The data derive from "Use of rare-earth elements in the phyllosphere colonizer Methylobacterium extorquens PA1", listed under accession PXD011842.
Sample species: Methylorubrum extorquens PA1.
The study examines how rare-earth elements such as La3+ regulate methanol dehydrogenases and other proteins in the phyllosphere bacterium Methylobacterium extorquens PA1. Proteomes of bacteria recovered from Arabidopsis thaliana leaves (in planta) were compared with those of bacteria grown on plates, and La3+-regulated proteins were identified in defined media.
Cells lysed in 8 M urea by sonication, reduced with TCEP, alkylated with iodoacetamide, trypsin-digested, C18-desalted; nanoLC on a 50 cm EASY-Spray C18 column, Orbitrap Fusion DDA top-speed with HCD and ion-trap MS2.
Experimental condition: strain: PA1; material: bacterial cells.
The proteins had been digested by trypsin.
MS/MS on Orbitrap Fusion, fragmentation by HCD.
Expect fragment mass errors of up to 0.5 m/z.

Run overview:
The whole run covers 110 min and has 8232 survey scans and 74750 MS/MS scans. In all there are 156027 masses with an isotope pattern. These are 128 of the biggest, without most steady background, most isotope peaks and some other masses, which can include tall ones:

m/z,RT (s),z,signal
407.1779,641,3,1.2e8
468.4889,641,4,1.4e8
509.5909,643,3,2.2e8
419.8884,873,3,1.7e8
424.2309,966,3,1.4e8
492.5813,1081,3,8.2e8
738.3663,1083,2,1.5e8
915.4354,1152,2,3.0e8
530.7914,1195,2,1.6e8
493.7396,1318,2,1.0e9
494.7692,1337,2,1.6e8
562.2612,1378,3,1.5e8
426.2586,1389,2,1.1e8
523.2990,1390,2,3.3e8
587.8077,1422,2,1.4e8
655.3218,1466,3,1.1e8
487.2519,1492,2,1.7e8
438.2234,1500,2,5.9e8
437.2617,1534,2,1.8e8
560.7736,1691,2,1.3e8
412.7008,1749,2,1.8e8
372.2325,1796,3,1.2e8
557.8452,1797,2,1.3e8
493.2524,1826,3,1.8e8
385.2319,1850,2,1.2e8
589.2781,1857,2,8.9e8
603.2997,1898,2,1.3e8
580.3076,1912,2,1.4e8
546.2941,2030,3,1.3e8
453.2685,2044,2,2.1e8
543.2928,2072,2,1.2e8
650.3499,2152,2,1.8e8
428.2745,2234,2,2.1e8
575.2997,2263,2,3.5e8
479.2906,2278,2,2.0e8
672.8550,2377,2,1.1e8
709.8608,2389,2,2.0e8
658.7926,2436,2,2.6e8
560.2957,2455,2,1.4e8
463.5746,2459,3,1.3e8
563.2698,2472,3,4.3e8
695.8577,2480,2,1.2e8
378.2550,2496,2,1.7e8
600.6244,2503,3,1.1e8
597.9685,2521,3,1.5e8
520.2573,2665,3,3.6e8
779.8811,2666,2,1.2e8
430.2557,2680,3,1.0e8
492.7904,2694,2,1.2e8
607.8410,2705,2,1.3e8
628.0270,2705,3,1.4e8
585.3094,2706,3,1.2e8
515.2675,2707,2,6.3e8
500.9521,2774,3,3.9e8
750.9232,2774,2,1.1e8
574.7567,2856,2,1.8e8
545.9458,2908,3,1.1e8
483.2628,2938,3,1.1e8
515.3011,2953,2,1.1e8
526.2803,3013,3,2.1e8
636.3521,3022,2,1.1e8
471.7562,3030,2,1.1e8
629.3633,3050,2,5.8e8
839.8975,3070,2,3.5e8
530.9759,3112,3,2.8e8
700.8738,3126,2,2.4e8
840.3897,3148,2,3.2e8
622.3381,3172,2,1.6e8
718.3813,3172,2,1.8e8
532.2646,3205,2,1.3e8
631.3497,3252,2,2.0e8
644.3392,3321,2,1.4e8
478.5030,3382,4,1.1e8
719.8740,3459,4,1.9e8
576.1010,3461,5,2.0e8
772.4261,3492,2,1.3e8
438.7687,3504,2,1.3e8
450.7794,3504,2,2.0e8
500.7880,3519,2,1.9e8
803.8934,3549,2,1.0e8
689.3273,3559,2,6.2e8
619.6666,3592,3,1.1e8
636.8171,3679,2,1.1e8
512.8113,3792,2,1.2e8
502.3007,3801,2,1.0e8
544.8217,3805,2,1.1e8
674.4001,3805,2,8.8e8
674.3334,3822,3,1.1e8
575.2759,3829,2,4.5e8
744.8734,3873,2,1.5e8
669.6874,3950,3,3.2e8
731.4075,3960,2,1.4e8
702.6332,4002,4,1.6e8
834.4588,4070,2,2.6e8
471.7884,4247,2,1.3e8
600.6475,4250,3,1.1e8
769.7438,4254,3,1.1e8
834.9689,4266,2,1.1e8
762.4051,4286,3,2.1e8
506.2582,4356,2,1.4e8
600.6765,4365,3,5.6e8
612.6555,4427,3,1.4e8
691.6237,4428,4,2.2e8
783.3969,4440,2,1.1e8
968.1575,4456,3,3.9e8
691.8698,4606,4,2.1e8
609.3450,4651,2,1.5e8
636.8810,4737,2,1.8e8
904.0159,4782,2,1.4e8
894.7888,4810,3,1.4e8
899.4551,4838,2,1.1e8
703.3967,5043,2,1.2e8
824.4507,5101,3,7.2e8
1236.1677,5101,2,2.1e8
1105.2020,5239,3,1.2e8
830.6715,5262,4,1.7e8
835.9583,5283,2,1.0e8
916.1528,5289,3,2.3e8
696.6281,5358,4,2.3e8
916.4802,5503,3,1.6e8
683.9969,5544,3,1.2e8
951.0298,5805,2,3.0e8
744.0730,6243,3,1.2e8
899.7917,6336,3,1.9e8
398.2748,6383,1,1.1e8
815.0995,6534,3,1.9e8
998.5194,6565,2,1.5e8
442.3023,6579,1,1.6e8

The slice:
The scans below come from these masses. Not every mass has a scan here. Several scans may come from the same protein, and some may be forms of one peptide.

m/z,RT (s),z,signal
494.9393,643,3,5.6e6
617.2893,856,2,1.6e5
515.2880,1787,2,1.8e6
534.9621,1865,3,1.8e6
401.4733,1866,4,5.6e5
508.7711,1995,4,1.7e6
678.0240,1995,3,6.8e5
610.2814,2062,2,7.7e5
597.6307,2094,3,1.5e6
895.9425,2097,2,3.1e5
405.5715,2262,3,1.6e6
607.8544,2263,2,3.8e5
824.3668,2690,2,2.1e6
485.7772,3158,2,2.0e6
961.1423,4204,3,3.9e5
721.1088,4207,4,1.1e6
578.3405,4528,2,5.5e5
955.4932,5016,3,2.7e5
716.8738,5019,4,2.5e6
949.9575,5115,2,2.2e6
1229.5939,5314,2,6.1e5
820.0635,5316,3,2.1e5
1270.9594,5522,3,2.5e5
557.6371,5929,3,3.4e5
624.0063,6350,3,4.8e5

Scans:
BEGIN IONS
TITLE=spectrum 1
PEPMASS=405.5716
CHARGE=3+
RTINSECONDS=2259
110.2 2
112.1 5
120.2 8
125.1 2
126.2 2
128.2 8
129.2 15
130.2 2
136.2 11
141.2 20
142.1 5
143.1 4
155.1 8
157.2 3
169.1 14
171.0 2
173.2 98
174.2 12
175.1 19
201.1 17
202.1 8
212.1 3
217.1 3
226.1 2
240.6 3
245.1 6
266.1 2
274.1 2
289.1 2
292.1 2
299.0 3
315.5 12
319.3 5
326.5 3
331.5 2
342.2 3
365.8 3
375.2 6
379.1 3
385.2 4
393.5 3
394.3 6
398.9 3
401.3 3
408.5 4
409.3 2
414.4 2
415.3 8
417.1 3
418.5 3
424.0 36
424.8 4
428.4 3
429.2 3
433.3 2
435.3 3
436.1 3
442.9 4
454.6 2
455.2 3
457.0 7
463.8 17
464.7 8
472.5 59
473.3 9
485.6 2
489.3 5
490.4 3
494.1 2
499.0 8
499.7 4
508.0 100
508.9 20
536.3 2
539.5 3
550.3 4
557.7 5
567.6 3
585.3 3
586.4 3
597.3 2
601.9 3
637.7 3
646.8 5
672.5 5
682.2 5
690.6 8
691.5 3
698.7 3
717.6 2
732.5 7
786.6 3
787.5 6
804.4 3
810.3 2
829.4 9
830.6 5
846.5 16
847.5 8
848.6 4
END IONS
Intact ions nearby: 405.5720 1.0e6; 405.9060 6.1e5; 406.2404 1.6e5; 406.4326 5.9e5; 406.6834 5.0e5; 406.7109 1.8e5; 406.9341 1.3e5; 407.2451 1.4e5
Peak labels: y1 (175.1), y4 (489.3), y7 (846.5), y7^2 (424.0), y8^2 (472.5), y8^3 (315.5), y9^2 (508.0), b2 (201.1), y7-NH3 (829.4), a2 (173.2), y8-NH3^2 or y8-H2O^2 (463.8), imm. F (120.2), y7-NH3 13C (830.6), y7 13C (847.5)
Candidate sequences: {"TVAPPFIASRR": "99%"}

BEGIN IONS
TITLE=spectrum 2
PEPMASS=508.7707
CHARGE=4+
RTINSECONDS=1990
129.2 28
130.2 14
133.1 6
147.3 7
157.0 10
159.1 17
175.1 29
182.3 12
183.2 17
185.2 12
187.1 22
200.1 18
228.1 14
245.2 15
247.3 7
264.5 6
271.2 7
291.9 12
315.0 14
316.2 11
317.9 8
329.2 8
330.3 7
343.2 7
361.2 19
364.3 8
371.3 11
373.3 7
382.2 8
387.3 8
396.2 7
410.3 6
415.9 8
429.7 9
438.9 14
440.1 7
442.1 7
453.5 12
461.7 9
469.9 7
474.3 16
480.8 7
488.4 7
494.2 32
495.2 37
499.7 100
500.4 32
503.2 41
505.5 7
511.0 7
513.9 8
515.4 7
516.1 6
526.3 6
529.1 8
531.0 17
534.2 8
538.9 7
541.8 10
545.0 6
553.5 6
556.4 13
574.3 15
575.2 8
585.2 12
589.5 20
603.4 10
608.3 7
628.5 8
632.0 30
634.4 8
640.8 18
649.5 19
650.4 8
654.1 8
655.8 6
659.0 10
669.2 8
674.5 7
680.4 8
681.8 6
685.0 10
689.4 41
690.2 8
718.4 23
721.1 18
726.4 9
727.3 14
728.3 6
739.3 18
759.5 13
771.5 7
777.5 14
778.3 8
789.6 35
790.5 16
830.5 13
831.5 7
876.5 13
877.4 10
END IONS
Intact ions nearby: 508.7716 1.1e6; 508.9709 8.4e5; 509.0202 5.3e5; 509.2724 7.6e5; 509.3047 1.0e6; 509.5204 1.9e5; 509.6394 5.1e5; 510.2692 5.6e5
Peak labels: y6 (534.2), y8 (777.5), y9 (876.5), y9^2 (438.9), y10^2 (495.2), y11^2 (531.0), y12^2 (574.3), y13^2 (632.0), y14^2 (689.4), y15^2 (739.3), b3 (329.2), b5 (556.4), b12^2 (628.5), b14^3 (500.4), b4-H2O (410.3)
Candidate sequences: {"IKSVQVDDSAIVKDGSGEGK": "99%"}

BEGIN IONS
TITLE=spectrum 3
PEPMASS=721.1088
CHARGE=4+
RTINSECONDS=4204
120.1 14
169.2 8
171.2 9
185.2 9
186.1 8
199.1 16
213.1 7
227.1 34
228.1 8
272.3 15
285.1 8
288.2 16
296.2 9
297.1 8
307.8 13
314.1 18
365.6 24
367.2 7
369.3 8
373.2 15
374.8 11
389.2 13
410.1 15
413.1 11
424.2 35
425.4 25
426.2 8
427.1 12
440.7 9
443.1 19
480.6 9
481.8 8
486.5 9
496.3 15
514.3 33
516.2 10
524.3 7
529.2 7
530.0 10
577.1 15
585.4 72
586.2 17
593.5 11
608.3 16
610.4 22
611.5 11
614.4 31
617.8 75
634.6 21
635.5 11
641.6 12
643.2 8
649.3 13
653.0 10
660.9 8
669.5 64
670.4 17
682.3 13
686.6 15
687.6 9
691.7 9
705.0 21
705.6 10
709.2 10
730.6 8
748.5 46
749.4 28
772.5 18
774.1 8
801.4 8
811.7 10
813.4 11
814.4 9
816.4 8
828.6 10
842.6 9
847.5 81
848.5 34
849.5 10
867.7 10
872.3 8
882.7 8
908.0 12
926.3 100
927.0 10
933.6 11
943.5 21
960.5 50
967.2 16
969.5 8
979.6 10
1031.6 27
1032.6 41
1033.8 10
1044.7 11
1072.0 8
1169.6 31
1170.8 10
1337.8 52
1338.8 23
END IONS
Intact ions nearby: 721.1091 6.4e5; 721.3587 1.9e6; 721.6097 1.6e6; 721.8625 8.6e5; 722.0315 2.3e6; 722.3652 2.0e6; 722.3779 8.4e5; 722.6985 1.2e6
Peak labels: y2 (288.2), y3 (425.4), y3^2 (213.1), y4 (496.3), y5 (610.4), y7 (828.6), y8 (943.5), y10 (1169.6), y12 (1337.8), y12^2 (669.5), y13^2 (705.0), y17^2 (926.3), y17^3 (617.8), b2 (272.3), b5 (649.3), b6 (748.5), b6^2 (374.8), b7 (847.5), b7^2 (424.2), b8 (960.5), b9 (1031.6), y16^3 or y10^2 (585.4), imm. F (120.1), y3 13C (426.2), y5 13C (611.5), b6 13C (749.4), b7 13C (848.5), y10 13C (1170.8), y12 13C (1338.8)
Candidate sequences: {"RDFETVVLAPESEAPAPEDAFNAHLR": "99%"}

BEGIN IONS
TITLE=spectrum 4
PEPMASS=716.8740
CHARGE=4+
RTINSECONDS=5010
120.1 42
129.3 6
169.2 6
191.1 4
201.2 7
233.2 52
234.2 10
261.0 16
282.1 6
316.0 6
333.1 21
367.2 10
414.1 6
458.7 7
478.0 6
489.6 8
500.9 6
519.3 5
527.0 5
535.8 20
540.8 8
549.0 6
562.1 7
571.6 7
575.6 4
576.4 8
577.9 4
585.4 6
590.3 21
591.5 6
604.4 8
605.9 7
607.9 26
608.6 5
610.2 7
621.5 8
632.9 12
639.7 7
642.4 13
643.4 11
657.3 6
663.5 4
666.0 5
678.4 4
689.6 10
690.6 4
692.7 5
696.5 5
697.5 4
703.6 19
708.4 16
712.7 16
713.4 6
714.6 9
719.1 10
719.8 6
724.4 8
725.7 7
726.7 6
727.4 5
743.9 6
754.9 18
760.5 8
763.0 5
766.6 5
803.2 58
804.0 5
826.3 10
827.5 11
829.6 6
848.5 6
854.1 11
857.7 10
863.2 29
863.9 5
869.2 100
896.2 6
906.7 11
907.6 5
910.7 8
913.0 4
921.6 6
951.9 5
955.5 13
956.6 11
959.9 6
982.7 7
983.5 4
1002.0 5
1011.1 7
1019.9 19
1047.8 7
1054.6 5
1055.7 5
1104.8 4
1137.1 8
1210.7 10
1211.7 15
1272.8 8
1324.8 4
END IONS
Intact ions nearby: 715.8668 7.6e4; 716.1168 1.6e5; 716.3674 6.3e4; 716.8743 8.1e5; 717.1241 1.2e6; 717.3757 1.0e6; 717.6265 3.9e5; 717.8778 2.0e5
Peak labels: y3 (333.1), y5 (519.3), y6 (590.3), y7 (689.6), y8 (826.3), y10 (1054.6), y12 (1210.7), y14^2 (719.1), y15^2 (754.9), y16^2 (803.2), y16^3 (535.8), y18^2 (910.7), y25^3 (869.2), b2 (261.0), b7 (827.5), a2 (233.2), y9 or b18^2 (955.5), b19^2 or y20^2 (1019.9), parent-H2O^4 (712.7), imm. F (120.1), y7 13C (690.6)
Candidate sequences: {"FLTEQAHFANTPALLGVVEHVAADGTR": "99%"}

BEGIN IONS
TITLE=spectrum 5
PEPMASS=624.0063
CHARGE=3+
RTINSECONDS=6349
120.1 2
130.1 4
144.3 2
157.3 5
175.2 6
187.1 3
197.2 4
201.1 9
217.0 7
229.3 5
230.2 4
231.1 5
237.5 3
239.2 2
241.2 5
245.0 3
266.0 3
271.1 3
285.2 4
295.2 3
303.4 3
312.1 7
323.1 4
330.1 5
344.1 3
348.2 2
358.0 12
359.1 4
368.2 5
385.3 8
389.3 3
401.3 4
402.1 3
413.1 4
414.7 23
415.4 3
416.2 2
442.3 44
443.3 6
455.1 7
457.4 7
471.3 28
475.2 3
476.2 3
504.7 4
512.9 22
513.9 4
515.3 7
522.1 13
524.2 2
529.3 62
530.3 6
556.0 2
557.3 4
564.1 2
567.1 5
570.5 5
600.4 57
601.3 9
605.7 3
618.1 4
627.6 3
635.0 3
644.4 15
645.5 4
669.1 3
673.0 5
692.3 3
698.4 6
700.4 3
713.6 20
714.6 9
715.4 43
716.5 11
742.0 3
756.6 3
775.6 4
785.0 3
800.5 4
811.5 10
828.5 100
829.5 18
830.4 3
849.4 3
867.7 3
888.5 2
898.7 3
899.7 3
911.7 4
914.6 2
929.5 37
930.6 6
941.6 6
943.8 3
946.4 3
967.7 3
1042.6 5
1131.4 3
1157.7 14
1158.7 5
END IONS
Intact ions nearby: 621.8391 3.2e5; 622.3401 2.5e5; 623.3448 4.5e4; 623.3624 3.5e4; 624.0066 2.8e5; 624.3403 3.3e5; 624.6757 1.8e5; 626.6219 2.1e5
Peak labels: y1 (175.2), y3 (385.3), y4 (442.3), y5 (529.3), y6 (600.4), y7 (713.6), y9 (929.5), b4 (515.3), b5 (644.4), b6^2 (358.0), b8 (941.6), b8^2 (471.3), b10 (1157.7), y3-NH3 (368.2), y8^2 or b7^2 (414.7), b9-H2O^2 or y10-H2O^2 (512.9), y10^2 or b9^2 (522.1), y8-NH3 or b7-NH3 (811.5), y8 or b7 (828.5), y4 13C (443.3), y5 13C (530.3), y6 13C (601.3), b5 13C (645.5), y7 13C (714.6), y9 13C (930.6), b10 13C (1158.7)
Candidate sequences: {"[+43.0058]-RSEVEALITDLASGPLR": "30%"}

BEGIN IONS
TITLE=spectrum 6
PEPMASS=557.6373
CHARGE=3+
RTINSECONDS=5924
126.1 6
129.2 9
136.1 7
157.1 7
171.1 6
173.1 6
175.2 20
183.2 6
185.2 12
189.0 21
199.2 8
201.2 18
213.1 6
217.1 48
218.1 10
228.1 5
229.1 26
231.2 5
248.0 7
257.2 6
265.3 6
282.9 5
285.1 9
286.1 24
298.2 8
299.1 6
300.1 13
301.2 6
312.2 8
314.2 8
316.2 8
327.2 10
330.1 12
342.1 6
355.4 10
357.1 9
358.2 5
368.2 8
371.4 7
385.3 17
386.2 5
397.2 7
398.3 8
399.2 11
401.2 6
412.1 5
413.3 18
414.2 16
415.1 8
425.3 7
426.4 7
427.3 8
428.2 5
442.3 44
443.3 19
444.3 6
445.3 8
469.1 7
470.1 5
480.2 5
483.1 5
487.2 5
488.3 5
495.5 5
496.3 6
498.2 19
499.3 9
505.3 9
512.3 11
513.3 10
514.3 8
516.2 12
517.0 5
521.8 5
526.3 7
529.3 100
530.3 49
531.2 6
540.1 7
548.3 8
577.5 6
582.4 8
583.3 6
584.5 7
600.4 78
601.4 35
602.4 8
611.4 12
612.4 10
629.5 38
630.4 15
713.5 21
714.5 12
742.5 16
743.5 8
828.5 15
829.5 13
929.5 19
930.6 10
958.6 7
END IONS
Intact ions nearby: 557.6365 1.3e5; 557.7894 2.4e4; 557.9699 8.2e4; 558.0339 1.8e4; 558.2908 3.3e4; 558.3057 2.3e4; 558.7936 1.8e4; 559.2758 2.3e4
Peak labels: y1 (175.2), y3 (385.3), y4 (442.3), y5 (529.3), y6 (600.4), y7 (713.5), y8 (828.5), y9 (929.5), y10^2 (521.8), b2 (217.1), b3 (316.2), b4 (445.3), b5 (516.2), b6 (629.5), b7 (742.5), b9 (958.6), y4-NH3 (425.3), y5-NH3 (512.3), y6-H2O (582.4), b2-H2O (199.2), b3-H2O (298.2), b4-H2O (427.3), b5-H2O (498.2), b6-H2O (611.4), b8-H2O^2 (413.3), y3 13C (386.2), b5-H2O 13C (499.3), b5 13C (517.0), y6 13C (601.4), b6 13C (630.4), b7 13C (743.5), y9 13C (930.6)
Candidate sequences: {"SEVEALITDLASGPLR": "99%"}

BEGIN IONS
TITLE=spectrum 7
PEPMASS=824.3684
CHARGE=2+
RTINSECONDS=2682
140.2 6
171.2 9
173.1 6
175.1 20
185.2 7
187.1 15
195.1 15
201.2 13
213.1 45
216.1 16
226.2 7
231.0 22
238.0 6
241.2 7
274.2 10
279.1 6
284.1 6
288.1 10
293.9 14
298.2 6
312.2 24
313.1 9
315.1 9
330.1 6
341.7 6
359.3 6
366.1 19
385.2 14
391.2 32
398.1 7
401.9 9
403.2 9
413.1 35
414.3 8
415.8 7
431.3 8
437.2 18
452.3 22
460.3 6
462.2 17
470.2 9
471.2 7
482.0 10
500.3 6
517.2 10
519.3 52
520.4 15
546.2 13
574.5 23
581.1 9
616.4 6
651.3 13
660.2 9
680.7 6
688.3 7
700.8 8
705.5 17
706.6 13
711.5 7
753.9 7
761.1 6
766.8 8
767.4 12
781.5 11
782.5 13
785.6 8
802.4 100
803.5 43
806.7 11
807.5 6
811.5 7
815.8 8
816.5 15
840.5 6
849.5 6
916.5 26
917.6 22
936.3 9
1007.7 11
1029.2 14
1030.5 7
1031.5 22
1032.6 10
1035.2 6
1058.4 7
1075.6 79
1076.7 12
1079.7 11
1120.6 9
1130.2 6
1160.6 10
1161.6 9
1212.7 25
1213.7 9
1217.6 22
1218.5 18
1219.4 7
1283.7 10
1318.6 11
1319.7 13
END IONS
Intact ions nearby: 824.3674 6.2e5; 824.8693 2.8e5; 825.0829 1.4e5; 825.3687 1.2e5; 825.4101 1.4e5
Peak labels: y1 (175.1), y3 (391.2), y4 (462.2), y5 (519.3), y6 (705.5), y7 (802.4), y7^2 (401.9), y8 (916.5), y9 (1031.5), y10 (1160.6), y10^2 (581.1), y11 (1217.6), y12 (1318.6), b2 (231.0), b3 (330.1), b4 (431.3), y6-NH3 (688.3), b2-H2O (213.1), b3-H2O (312.2), b4-H2O (413.1), b5-H2O (470.2), a4 (403.2), a5 (460.3), b4-H2O 13C (414.3), y5 13C (520.4), y7 13C (803.5), y9 13C (1032.6), y10 13C (1161.6), y11 13C (1218.5)
Candidate sequences: {"ETVTGEDNPWGASER": "99%"}

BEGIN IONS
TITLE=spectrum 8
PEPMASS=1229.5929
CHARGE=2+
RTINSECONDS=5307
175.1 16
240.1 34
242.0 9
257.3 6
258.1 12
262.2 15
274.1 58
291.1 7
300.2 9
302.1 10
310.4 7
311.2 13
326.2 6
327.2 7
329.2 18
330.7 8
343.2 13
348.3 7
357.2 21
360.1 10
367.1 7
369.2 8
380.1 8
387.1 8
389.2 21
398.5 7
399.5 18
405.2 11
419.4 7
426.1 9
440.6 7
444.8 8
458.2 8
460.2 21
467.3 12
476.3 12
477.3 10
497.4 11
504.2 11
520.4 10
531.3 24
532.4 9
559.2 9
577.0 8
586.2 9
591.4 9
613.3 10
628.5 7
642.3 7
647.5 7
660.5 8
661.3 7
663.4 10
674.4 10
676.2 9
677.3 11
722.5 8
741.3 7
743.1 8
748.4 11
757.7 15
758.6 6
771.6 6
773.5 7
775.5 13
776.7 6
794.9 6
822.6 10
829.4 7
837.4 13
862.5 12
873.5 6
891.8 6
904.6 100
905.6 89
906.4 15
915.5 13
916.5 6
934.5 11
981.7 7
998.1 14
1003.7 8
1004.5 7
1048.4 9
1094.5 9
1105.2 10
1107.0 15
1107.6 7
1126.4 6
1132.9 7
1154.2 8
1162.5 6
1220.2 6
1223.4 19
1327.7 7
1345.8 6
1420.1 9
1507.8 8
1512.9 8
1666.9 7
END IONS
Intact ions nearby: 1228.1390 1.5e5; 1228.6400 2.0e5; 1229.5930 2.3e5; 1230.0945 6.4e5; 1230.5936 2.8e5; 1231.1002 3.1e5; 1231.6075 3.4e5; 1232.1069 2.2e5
Peak labels: y1 (175.1), y2 (274.1), y3 (389.2), y4 (460.2), y5 (531.3), y8 (904.6), y13 (1507.8), b3 (258.1), b4 (357.2), b5 (504.2), y6-H2O (642.3), b3-H2O (240.1), b7-H2O (674.4), b8-H2O (775.5), b9-H2O (862.5), a4 (329.2), a5 (476.3), y17^2 or b10-NH3 (934.5), y5 13C (532.4)
Candidate sequences: {"GSLVFSTTSAYDPEVPFEAADVR": "99%"}

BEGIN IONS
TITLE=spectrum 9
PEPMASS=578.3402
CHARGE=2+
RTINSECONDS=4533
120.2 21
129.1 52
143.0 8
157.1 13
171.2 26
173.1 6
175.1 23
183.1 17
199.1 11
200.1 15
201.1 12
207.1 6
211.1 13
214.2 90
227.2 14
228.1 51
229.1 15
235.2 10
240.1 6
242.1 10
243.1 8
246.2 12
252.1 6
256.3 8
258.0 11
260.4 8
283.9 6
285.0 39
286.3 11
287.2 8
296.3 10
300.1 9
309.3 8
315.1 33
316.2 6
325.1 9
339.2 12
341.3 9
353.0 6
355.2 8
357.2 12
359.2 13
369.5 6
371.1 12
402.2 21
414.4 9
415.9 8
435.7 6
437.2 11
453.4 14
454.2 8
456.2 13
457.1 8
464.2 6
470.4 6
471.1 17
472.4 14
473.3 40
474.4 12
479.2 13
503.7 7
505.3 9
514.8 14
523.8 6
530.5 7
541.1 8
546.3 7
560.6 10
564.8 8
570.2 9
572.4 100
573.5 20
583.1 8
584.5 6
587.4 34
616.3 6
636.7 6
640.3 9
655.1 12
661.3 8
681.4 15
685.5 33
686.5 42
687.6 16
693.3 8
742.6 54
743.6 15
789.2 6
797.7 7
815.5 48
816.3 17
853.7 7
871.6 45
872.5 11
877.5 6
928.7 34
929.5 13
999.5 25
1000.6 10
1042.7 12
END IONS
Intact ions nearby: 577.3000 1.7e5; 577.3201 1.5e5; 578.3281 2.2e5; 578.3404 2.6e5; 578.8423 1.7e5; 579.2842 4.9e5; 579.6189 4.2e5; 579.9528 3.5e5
Peak labels: y1 (175.1), y2 (246.2), y3 (359.2), y5 (587.4), y6 (686.5), y7 (815.5), y8 (928.7), y9 (1042.7), b2 (228.1), b4 (470.4), y1-H2O (157.1), b2-NH3 (211.1), b4-NH3 (453.4), a2 (200.1), b3 or y3-H2O (341.3), y6 13C (687.6), y7 13C (816.3), y8 13C (929.5)
Candidate sequences: {"INLEVDLLAR": "99%"}

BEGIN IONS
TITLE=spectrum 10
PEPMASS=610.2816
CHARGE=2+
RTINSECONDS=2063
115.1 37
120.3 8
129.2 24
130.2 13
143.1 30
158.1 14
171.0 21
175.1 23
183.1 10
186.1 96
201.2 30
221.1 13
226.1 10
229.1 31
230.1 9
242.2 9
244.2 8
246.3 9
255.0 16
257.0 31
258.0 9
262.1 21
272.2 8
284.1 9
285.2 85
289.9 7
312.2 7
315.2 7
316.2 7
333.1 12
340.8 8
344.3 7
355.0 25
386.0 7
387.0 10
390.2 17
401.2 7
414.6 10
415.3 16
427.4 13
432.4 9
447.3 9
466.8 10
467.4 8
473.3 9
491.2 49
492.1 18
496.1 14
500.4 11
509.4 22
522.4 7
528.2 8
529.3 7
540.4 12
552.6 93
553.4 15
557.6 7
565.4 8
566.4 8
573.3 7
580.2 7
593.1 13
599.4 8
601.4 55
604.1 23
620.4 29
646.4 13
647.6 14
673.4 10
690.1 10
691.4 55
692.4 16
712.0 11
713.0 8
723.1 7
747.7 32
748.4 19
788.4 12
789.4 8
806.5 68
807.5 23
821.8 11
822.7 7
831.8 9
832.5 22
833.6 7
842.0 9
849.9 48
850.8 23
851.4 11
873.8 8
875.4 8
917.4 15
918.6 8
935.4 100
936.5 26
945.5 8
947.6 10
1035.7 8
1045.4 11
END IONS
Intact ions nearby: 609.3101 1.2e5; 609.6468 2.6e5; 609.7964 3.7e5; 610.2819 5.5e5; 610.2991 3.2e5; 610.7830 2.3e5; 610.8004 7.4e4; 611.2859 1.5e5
Peak labels: y1 (175.1), y2 (262.1), y3 (390.2), y4 (491.2), y5 (620.4), y6 (691.4), y7 (806.5), y8 (935.4), b1 (115.1), b2 (186.1), b3 (285.2), b10 (1045.4), y2-H2O (244.2), y4-H2O (473.3), y8-H2O (917.4), a2 or y1-NH3 (158.1), parent-H2O^2 (601.4), y4 13C (492.1), y6 13C (692.4), y7 13C (807.5), y8-H2O 13C (918.6), y8 13C (936.5)
Candidate sequences: {"[+43.0058]-AAVEDAETQSR": "90%"}

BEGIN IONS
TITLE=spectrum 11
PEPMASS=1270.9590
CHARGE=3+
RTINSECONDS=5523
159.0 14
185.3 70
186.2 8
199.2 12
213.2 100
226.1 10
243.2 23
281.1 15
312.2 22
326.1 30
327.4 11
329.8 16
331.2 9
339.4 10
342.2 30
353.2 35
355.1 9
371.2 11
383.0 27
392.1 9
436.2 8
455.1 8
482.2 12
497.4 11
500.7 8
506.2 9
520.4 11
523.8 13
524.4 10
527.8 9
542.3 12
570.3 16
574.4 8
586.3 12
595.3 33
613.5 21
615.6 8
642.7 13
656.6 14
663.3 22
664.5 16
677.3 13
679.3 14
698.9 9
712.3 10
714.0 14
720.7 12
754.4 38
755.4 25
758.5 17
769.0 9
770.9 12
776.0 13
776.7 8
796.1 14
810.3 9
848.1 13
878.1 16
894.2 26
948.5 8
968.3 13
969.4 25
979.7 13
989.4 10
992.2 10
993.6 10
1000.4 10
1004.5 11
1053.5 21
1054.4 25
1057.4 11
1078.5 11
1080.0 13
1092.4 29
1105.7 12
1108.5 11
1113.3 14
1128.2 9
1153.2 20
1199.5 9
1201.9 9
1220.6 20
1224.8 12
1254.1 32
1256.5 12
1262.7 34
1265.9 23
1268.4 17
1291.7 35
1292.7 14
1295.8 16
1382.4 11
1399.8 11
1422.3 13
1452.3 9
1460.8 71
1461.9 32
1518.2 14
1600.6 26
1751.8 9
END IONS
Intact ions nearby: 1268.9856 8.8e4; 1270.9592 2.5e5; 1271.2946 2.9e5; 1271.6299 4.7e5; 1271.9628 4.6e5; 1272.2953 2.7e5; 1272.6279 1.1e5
Peak labels: y3 (392.1), y7 (754.4), y10 (1053.5), y16^2 (848.1), y17 (1751.8), y25^2 (1256.5), y26^2 (1291.7), y30^2 (1460.8), y31^2 (1518.2), b2 (213.2), b3 (326.1), b5 (542.3), b6 (613.5), b6-H2O (595.3), b7-H2O (758.5), a2 (185.3)
Candidate sequences: {"IVIESAYDPAGIALGASIAC[+57.0215]SGPC[+57.0215]LTAVAVEPHGAGC[+57.0215]R": "99%"}

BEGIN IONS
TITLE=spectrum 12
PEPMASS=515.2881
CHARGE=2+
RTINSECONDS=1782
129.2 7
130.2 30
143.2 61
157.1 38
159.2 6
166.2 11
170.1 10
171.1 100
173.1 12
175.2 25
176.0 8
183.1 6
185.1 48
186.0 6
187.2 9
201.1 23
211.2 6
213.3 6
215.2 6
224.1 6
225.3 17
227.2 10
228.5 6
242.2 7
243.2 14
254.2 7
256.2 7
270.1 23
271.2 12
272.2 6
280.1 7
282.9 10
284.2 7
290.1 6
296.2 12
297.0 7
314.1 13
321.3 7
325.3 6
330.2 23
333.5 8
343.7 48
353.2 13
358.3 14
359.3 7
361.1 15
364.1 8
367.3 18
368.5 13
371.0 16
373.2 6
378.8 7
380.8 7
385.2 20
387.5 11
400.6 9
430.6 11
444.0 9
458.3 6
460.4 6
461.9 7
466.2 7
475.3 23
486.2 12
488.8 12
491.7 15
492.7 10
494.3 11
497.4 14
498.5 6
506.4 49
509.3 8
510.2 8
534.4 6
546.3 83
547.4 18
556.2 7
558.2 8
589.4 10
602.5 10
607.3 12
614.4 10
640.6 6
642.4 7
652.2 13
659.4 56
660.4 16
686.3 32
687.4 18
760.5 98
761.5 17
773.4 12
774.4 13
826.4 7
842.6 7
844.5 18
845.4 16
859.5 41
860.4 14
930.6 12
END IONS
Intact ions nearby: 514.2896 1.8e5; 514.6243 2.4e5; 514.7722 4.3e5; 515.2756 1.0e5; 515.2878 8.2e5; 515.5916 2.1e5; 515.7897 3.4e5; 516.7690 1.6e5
Peak labels: y1 (175.2), y3 (361.1), y4 (475.3), y5 (546.3), y6 (659.4), y6^2 (330.2), y7 (760.5), y7^2 (380.8), y8 (859.5), y9 (930.6), b2 (171.1), b3 (270.1), y1-H2O (157.1), y4-NH3 (458.3), y6-NH3 (642.4), b4-H2O (353.2), a2 (143.2), a3 (242.2), parent-H2O^2 (506.4), y5 13C (547.4), y6 13C (660.4), y7 13C (761.5), y8 13C (860.4)
Candidate sequences: {"VAVTLANGER": "99%"}

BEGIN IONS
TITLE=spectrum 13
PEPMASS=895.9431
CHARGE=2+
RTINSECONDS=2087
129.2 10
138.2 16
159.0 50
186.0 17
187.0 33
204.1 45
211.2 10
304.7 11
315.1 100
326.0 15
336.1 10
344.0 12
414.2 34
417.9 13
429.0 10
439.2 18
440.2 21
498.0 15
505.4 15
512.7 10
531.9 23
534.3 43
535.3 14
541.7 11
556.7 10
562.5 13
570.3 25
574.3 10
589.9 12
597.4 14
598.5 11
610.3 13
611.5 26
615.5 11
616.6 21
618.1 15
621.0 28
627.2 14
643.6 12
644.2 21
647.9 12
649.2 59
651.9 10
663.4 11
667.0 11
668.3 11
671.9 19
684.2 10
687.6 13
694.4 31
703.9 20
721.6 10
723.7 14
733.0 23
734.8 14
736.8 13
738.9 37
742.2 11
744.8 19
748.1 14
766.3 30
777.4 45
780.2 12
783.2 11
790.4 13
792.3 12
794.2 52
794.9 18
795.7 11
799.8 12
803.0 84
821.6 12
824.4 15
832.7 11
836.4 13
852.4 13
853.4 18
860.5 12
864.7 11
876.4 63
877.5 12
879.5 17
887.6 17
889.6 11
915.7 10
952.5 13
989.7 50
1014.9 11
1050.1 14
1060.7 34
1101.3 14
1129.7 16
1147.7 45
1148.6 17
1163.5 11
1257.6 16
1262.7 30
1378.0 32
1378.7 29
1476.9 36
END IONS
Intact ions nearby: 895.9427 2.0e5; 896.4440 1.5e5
Against scan 2, the neutral mass is about 241.18 Da lighter. Shared peaks include that scan's y6, y8, y9, y12^2 and y15^2. Shifted by that mass: that scan's b5 to 315.1 (b3 here).
Peak labels: y2 (204.1), y6 (534.3), y7 (649.2), y8 (777.4), y9 (876.4), y10 (989.7), y11 (1060.7), y12 (1147.7), y12^2 (574.3), y13 (1262.7), y14 (1378.0), y15 (1476.9), y15^2 (738.9), y16^2 (803.0), b2 (187.0), b3 (315.1), b4 (414.2), b6 (644.2), b12 (1257.6), b6-NH3 (627.2), a2 (159.0), y6 13C (535.3), y9 13C (877.5), y12 13C (1148.6)
Candidate sequences: {"SVQVDDSAIVKDGSGEGK": "99%"}

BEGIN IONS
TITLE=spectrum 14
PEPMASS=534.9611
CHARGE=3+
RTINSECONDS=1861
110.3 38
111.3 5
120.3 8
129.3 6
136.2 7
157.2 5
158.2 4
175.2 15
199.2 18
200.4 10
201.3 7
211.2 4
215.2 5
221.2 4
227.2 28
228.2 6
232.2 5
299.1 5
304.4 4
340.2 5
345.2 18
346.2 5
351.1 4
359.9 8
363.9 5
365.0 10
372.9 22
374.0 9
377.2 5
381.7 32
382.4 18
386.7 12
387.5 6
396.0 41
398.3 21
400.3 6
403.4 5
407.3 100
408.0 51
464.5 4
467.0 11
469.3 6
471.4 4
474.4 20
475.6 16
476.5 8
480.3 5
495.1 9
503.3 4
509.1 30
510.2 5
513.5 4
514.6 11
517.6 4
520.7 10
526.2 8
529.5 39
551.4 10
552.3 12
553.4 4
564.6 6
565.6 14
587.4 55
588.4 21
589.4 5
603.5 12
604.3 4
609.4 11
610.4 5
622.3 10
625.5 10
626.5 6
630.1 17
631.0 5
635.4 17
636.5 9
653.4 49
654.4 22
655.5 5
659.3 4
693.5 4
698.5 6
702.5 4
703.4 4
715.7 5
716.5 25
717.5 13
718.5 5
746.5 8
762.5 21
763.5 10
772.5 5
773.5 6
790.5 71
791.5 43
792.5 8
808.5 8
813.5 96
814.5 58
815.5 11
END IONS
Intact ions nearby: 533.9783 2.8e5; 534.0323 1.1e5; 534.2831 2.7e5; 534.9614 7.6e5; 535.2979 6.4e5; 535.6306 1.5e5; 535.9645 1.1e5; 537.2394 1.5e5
Peak labels: y1 (175.2), y2 (232.2), y3 (345.2), y4 (474.4), y5 (587.4), y6 (716.5), y7 (813.5), y7^2 (407.3), y11^2 (603.5), b3 (398.3), b5 (552.3), b6 (653.4), b7 (790.5), b7^2 (396.0), b9^2 (509.1), b10^2 (565.6), b11^2 (630.1), y1-H2O (157.2), y6-H2O (698.5), y8-H2O^2 (467.0), b6-H2O (635.4), b7-H2O^2 (386.7), a6 (625.5), imm. H (110.3), b5 13C (553.4), y5 13C (588.4), b6-H2O 13C (636.5), b6 13C (654.4), y6 13C (717.5), b7 13C (791.5), y7 13C (814.5)
Candidate sequences: {"RLQPGTHPEIEIGR": "99%"}

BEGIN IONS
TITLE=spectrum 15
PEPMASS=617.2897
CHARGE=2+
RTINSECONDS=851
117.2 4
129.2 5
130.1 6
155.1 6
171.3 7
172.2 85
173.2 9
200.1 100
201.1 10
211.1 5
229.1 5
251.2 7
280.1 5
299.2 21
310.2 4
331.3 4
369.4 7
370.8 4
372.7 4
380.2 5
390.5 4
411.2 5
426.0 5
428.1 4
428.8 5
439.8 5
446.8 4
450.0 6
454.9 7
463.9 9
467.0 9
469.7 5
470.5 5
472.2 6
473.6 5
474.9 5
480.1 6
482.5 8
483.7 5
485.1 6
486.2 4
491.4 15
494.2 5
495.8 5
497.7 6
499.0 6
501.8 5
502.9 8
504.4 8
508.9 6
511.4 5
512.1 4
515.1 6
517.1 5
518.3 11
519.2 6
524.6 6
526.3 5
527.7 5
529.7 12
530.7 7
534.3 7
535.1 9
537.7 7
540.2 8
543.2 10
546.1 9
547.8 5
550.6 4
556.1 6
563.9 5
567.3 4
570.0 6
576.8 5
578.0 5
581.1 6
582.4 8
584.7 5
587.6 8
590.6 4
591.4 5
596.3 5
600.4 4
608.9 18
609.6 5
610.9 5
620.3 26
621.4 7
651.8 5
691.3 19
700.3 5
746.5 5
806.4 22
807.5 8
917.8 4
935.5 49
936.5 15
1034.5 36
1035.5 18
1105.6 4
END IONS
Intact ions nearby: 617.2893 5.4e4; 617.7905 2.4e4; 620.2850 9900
Compared with scan 10, this peptide measures about 14.02 Da heavier. Recurring here: scan 10's y4, y5, y6, y7 and y8. Moved by the same mass: scan 10's b1 to 129.2, b2 to 200.1, b3 to 299.2.
Peak labels: y4 (491.4), y5 (620.3), y6 (691.3), y7 (806.4), y8 (935.5), y9 (1034.5), y10 (1105.6), b1 (129.2), b2 (200.1), b3 (299.2), b5 (543.2), b6-H2O (596.3), a2 (172.2), y5 13C (621.4), y7 13C (807.5), y8 13C (936.5), y9 13C (1035.5)
Candidate sequences: {"[+57.0215]-AAVEDAETQSR": "80%"}

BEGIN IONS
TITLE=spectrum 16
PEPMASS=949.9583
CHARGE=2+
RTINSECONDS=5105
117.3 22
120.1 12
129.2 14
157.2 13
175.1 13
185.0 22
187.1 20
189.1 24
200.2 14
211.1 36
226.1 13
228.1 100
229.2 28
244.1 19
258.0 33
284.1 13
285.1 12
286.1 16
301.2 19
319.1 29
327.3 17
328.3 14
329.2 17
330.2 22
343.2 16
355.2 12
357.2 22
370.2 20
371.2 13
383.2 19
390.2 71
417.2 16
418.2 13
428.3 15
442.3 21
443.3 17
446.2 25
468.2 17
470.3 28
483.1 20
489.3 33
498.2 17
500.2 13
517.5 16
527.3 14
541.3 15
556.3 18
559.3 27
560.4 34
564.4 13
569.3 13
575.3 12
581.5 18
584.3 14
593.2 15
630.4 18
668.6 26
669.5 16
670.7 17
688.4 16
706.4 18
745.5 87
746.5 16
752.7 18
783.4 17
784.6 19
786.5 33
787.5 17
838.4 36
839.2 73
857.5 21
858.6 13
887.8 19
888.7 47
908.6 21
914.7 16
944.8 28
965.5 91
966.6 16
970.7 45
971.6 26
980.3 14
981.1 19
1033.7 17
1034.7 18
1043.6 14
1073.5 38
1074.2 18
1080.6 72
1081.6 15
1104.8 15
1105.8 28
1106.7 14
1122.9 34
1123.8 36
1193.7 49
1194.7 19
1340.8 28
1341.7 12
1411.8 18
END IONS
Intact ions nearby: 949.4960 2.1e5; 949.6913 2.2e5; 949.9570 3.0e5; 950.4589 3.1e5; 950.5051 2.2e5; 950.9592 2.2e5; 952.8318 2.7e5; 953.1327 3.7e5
Peak labels: y1 (175.1), y3 (319.1), y4 (390.2), y5 (489.3), y6 (560.4), y7 (688.4), y8 (745.5), y9 (908.6), y10 (965.5), y11 (1080.6), y12 (1193.7), y13 (1340.8), y14 (1411.8), b2 (189.1), b4 (417.2), b6 (559.3), b7 (706.4), y1-H2O (157.2), y3-H2O (301.2), b3-H2O (284.1), b5-H2O (470.3), b6-H2O (541.3), imm. F (120.1), y8 13C (746.5), y10 13C (966.6), y11 13C (1081.6), y12 13C (1194.7), y13 13C (1341.7)
Candidate sequences: {"GMIDAAFLDGYGQAVAGSR": "99%"}

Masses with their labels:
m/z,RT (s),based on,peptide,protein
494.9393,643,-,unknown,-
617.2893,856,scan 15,[+57.0215]-AAVEDAETQSR (uncertain),"treS, if the peptide is right"
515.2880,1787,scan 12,VAVTLANGER,treS
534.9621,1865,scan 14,RLQPGTHPEIEIGR,treS
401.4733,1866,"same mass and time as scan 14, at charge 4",RLQPGTHPEIEIGR,treS
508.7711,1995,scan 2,IKSVQVDDSAIVKDGSGEGK,treS
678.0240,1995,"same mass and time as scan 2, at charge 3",IKSVQVDDSAIVKDGSGEGK,treS
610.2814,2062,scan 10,[+43.0058]-AAVEDAETQSR,treS
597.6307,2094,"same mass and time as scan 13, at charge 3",SVQVDDSAIVKDGSGEGK,treS
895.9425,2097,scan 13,SVQVDDSAIVKDGSGEGK,treS
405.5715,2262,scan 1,TVAPPFIASRR,treS
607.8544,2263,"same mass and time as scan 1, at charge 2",TVAPPFIASRR,treS
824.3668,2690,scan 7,ETVTGEDNPWGASER,ribE
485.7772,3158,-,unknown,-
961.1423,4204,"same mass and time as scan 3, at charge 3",RDFETVVLAPESEAPAPEDAFNAHLR,treS
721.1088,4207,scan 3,RDFETVVLAPESEAPAPEDAFNAHLR,treS
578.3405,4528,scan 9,INLEVDLLAR,ribE
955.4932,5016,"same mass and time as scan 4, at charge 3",FLTEQAHFANTPALLGVVEHVAADGTR,treS
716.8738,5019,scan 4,FLTEQAHFANTPALLGVVEHVAADGTR,treS
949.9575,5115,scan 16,GMIDAAFLDGYGQAVAGSR,treS
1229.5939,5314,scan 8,GSLVFSTTSAYDPEVPFEAADVR,treS
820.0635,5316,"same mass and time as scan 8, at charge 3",GSLVFSTTSAYDPEVPFEAADVR,treS
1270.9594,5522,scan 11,IVIESAYDPAGIALGASIAC[+57.0215]SGPC[+57.0215]LTAVAVEPHGAGC[+57.0215]R,ribE
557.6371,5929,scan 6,SEVEALITDLASGPLR,treS
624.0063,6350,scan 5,[+43.0058]-RSEVEALITDLASGPLR (only a guess),"treS, if the peptide is right"

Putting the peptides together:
- Scans 1, 2, 3, 4, 6, 8, 10, 12, 13, 14 and 16: 11 peptides of Maltokinase (treS, A0A1S1P8L9, Methylorubrum extorquens). These scans cover residues 585-595, 604-623, 629-638, 701-723, 747-787, 813-838, 911-926 and 1013-1042 of its 1088 residues. Scans 5 and 15 may belong here too.
- Scans 7, 9 and 11: 3 peptides of Riboflavin synthase (ribE, A0A1P8QSA8, Methylorubrum extorquens). These scans cover residues 24-61, 116-130 and 189-198 of its 212 residues.